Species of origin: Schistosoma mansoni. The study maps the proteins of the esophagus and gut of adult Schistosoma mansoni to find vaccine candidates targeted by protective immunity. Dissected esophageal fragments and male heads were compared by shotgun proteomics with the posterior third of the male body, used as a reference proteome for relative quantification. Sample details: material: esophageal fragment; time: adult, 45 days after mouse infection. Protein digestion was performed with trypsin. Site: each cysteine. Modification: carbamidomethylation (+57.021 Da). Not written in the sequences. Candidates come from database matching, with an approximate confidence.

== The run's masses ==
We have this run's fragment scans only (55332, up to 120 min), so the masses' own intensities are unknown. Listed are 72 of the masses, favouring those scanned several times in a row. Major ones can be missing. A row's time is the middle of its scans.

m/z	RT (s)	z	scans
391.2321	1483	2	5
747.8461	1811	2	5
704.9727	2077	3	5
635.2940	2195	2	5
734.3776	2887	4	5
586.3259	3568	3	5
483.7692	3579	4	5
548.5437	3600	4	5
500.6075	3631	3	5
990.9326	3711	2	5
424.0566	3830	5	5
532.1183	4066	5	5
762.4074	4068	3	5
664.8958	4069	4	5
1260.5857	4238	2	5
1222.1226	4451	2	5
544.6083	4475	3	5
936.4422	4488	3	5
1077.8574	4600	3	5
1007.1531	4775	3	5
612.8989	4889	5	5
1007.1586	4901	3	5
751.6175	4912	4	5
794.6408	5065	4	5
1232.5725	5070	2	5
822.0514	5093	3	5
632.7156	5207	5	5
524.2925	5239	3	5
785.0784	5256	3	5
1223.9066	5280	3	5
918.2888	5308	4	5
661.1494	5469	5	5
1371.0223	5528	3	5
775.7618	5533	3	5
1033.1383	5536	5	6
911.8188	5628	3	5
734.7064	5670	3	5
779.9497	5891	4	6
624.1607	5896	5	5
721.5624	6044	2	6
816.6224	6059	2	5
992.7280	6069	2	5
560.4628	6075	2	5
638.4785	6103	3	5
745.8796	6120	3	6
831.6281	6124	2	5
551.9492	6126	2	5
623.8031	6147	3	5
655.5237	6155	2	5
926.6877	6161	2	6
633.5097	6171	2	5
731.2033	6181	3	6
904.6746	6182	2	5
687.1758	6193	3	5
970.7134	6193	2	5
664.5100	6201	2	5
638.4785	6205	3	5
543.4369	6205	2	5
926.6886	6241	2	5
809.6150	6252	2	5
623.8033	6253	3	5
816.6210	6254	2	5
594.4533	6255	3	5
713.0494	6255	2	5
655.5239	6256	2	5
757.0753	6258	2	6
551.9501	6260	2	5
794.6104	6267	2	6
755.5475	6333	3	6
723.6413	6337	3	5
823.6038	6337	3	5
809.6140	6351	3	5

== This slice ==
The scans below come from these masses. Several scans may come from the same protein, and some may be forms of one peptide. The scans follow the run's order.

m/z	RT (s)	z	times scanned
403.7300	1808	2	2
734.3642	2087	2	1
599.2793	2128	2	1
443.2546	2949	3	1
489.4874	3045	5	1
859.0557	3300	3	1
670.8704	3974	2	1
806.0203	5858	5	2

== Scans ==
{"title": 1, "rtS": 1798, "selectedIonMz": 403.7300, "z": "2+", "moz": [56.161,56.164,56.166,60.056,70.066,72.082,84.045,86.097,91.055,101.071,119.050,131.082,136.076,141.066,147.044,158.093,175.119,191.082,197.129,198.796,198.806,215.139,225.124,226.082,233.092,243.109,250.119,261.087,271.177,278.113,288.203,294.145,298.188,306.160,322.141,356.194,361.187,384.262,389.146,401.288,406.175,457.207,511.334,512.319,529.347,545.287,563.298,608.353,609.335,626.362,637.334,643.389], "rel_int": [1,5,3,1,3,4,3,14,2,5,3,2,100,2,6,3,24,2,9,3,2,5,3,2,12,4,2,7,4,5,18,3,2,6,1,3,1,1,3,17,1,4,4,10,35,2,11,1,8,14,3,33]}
Match: none found

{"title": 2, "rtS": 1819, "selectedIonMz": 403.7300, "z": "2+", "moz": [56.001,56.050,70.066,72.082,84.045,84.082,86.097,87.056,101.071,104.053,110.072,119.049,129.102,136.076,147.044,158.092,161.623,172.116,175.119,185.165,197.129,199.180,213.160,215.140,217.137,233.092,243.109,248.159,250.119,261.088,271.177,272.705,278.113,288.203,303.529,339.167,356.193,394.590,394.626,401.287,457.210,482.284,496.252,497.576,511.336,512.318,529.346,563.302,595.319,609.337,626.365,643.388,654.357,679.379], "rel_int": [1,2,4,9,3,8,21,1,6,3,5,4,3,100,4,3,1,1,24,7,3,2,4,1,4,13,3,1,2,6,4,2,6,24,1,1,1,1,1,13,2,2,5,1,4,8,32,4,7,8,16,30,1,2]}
Match: unassigned

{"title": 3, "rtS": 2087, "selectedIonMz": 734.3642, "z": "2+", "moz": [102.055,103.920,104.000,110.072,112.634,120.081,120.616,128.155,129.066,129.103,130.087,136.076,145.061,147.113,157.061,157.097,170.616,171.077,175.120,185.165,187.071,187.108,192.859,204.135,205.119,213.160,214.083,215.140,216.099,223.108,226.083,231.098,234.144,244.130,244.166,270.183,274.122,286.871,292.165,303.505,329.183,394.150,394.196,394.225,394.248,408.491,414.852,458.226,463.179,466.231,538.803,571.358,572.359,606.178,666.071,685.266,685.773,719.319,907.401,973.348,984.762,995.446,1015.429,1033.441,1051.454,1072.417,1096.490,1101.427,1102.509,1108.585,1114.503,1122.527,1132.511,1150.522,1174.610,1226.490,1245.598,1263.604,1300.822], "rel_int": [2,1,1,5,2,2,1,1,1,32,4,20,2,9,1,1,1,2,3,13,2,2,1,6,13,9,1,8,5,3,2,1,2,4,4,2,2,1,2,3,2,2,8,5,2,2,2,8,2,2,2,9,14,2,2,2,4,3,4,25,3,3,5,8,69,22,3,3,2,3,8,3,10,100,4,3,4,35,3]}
Match: KDDVSSSSTSGVLVS - confident
Annotated peaks: 205.119 = y2, 244.130 = b2, 458.226 = b4, 719.319 = b7, 907.401 = b9, 1051.454 = b11, 1150.522 = b12, 1263.604 = b13, 187.108 = y2-H2O, 1033.441 = b11-H2O, 1132.511 = b12-H2O, 1245.598 = b13-H2O, 1122.527 = a12, 129.103 = GV-CO internal, 145.061 = SG internal, 157.097 = GV internal, 185.165 = VL-CO internal, 213.160 = VL internal, 270.183 = GVL internal

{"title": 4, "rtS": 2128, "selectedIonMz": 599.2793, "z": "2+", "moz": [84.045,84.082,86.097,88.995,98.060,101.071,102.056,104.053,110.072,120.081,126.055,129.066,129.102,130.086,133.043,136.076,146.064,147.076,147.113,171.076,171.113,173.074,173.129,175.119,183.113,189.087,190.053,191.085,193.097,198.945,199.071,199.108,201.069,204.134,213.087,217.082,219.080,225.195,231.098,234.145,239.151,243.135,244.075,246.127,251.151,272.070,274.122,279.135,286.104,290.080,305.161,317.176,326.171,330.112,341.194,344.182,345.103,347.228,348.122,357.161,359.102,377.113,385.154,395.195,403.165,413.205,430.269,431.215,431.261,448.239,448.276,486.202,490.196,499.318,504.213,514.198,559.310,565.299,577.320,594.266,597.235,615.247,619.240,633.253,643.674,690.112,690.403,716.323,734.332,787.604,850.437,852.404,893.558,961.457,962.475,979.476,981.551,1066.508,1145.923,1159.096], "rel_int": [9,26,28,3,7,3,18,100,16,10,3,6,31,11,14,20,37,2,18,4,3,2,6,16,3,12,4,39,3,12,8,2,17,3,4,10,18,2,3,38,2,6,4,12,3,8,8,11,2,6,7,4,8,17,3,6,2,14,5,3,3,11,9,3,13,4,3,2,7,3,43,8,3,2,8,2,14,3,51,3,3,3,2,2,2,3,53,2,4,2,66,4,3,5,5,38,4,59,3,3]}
Match: MSECIETLSK - confident
Annotated peaks: 147.113 = y1, 234.145 = y2, 347.228 = y3, 448.276 = y4, 577.320 = y5, 690.403 = y6, 850.437 = y7, 979.476 = y8, 1066.508 = y9, 219.080 = b2, 348.122 = b3, 129.102 = y1-H2O, 130.086 = y1-NH3, 430.269 = y4-H2O, 559.310 = y5-H2O, 961.457 = y8-H2O, 201.069 = b2-H2O, 330.112 = b3-H2O, 191.085 = a2, 189.087 = SE-CO internal, 199.071 = SE-H2O internal, 213.087 = ET-H2O internal, 217.082 = SE internal, 231.098 = ET internal, 243.135 = IE internal, 246.127 = CI-CO internal, 272.070 = EC-H2O internal, 274.122 = CI internal, 290.080 = EC internal, 326.171 = IET-H2O internal, 344.182 = IET internal, 359.102 = SEC-H2O internal, 377.113 = SEC internal, 385.154 = ECI-H2O internal, 403.165 = ECI internal, 431.215 = ETLS internal, 490.196 = SECI internal, 504.213 = CIET internal, 84.045 = imm E-H2O, 84.082 = imm K-NH3, 86.097 = imm L/I, 102.056 = imm E, 104.053 = imm M, 133.043 = imm C(cam)

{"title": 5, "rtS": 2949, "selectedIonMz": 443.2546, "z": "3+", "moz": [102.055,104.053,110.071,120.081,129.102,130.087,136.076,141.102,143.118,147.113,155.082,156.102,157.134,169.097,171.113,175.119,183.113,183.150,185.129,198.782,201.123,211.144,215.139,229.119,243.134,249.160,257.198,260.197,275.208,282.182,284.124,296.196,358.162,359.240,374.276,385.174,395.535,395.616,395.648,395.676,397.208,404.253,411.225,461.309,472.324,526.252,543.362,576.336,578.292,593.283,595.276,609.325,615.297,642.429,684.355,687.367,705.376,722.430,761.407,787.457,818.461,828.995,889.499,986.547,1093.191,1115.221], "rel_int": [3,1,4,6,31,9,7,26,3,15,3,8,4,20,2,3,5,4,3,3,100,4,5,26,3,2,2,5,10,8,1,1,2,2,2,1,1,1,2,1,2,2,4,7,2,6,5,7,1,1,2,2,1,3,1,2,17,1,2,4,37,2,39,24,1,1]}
Match: DILPALEDSVKK - confident
Annotated peaks: 147.113 = y1, 275.208 = y2, 374.276 = y3, 461.309 = y4, 576.336 = y5, 705.376 = y6, 818.461 = y7, 889.499 = y8, 986.547 = y9, 229.119 = b2, 129.102 = y1-H2O, 130.087 = y1-NH3, 257.198 = y2-H2O, 687.367 = y6-H2O, 201.123 = a2, 141.102 = PA-CO internal, 157.134 = AL-CO internal, 169.097 = PA internal, 183.150 = LP-CO internal, 185.129 = AL internal, 211.144 = LP internal, 282.182 = LPA internal, 358.162 = LED internal, 411.225 = PALE internal, 526.252 = PALED internal, 102.055 = imm E
Likely interfering peptide: ELVALIAR [z=2] - 175.119 = y1, 243.134 = b2, 359.240 = y3, 472.324 = y4, 543.362 = y5, 642.429 = y6

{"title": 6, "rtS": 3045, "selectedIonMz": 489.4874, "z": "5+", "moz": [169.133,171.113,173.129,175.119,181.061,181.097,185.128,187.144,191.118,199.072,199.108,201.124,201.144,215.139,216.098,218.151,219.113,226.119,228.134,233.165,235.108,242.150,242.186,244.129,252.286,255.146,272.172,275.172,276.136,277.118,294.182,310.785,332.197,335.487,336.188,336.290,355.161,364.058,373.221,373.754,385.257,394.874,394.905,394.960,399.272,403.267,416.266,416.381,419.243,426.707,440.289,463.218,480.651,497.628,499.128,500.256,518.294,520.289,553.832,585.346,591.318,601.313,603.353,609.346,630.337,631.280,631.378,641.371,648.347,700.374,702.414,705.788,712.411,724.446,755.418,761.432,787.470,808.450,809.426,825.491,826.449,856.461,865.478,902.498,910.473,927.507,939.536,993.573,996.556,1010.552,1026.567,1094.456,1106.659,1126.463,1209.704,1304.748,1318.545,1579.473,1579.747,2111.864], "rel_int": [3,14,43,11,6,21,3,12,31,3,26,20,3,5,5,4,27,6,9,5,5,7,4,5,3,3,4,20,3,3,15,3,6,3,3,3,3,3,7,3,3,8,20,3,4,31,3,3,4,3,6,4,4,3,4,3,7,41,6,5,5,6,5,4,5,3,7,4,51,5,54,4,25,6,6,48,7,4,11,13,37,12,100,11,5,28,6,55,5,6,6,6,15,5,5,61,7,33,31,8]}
Match: none found

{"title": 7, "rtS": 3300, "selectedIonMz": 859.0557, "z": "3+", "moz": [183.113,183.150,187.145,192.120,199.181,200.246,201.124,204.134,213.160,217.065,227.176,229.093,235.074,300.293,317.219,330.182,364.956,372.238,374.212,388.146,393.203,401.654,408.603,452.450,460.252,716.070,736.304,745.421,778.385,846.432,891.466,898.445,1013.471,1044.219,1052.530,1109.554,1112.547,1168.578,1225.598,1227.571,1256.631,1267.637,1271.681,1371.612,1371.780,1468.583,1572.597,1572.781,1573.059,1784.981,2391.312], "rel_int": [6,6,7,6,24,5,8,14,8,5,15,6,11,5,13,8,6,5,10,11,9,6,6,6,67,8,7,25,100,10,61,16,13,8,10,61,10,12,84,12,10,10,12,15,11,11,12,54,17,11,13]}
Match: NNSSSCSLTGGGDIGGGYIGNFPSTR - tentative
Annotated peaks: 460.252 = y4, 778.385 = y7, 891.466 = y8, 1168.578 = y11, 1225.598 = y12, 229.093 = b2

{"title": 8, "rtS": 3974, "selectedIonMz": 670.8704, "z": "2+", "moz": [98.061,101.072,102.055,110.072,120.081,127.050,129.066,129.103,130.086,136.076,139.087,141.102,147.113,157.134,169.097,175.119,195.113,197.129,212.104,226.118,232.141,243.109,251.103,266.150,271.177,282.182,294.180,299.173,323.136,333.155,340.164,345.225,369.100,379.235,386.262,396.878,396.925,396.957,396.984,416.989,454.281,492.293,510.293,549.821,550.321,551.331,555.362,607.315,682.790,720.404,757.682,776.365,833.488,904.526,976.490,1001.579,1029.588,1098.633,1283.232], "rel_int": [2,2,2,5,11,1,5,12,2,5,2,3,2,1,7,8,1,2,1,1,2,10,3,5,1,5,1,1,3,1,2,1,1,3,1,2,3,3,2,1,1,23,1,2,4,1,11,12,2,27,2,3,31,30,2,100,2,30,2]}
Match: AGNPPALIDFLGR - confident
Annotated peaks: 175.119 = y1, 232.141 = y2, 345.225 = y3, 492.293 = y4, 607.315 = y5, 720.404 = y6, 833.488 = y7, 904.526 = y8, 1001.579 = y9, 1098.633 = y10, 549.821 = y10++, 129.066 = b2, 243.109 = b3, 340.164 = b4, 323.136 = b4-NH3, 101.072 = a2, 141.102 = PA-CO internal, 169.097 = PA internal, 195.113 = PP internal, 212.104 = NP internal, 266.150 = PPA internal, 282.182 = PAL internal, 379.235 = PPAL internal, 510.293 = PALID internal, 120.081 = imm F

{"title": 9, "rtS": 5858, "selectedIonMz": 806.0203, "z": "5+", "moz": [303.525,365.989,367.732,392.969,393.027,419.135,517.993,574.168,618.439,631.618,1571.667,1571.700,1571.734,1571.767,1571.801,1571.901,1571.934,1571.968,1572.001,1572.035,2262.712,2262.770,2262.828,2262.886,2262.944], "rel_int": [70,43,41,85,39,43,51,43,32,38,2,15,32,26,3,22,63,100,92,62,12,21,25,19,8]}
Match: unidentified

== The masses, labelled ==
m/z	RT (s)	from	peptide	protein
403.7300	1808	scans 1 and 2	unlabelled	-
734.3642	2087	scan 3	KDDVSSSSTSGVLVS	Putative prefoldin subunit 2 (G4VFN5)
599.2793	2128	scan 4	MSECIETLSK	Putative prefoldin subunit 2 (G4VFN5)
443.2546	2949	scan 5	DILPALEDSVKK	Putative prefoldin subunit 2 (G4VFN5)
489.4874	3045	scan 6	unlabelled	-
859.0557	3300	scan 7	NNSSSCSLTGGGDIGGGYIGNFPSTR (uncertain)	TIP120 domain-containing protein (A0A5K4FDT4), if the peptide is right
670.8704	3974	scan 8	AGNPPALIDFLGR	TIP120 domain-containing protein (A0A5K4FDT4)
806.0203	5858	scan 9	unlabelled	-

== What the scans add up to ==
- Scans 3, 4 and 5: 3 peptides of Putative prefoldin subunit 2 (G4VFN5). These scans cover residues 76-97 and 129-143 of its 143 residues.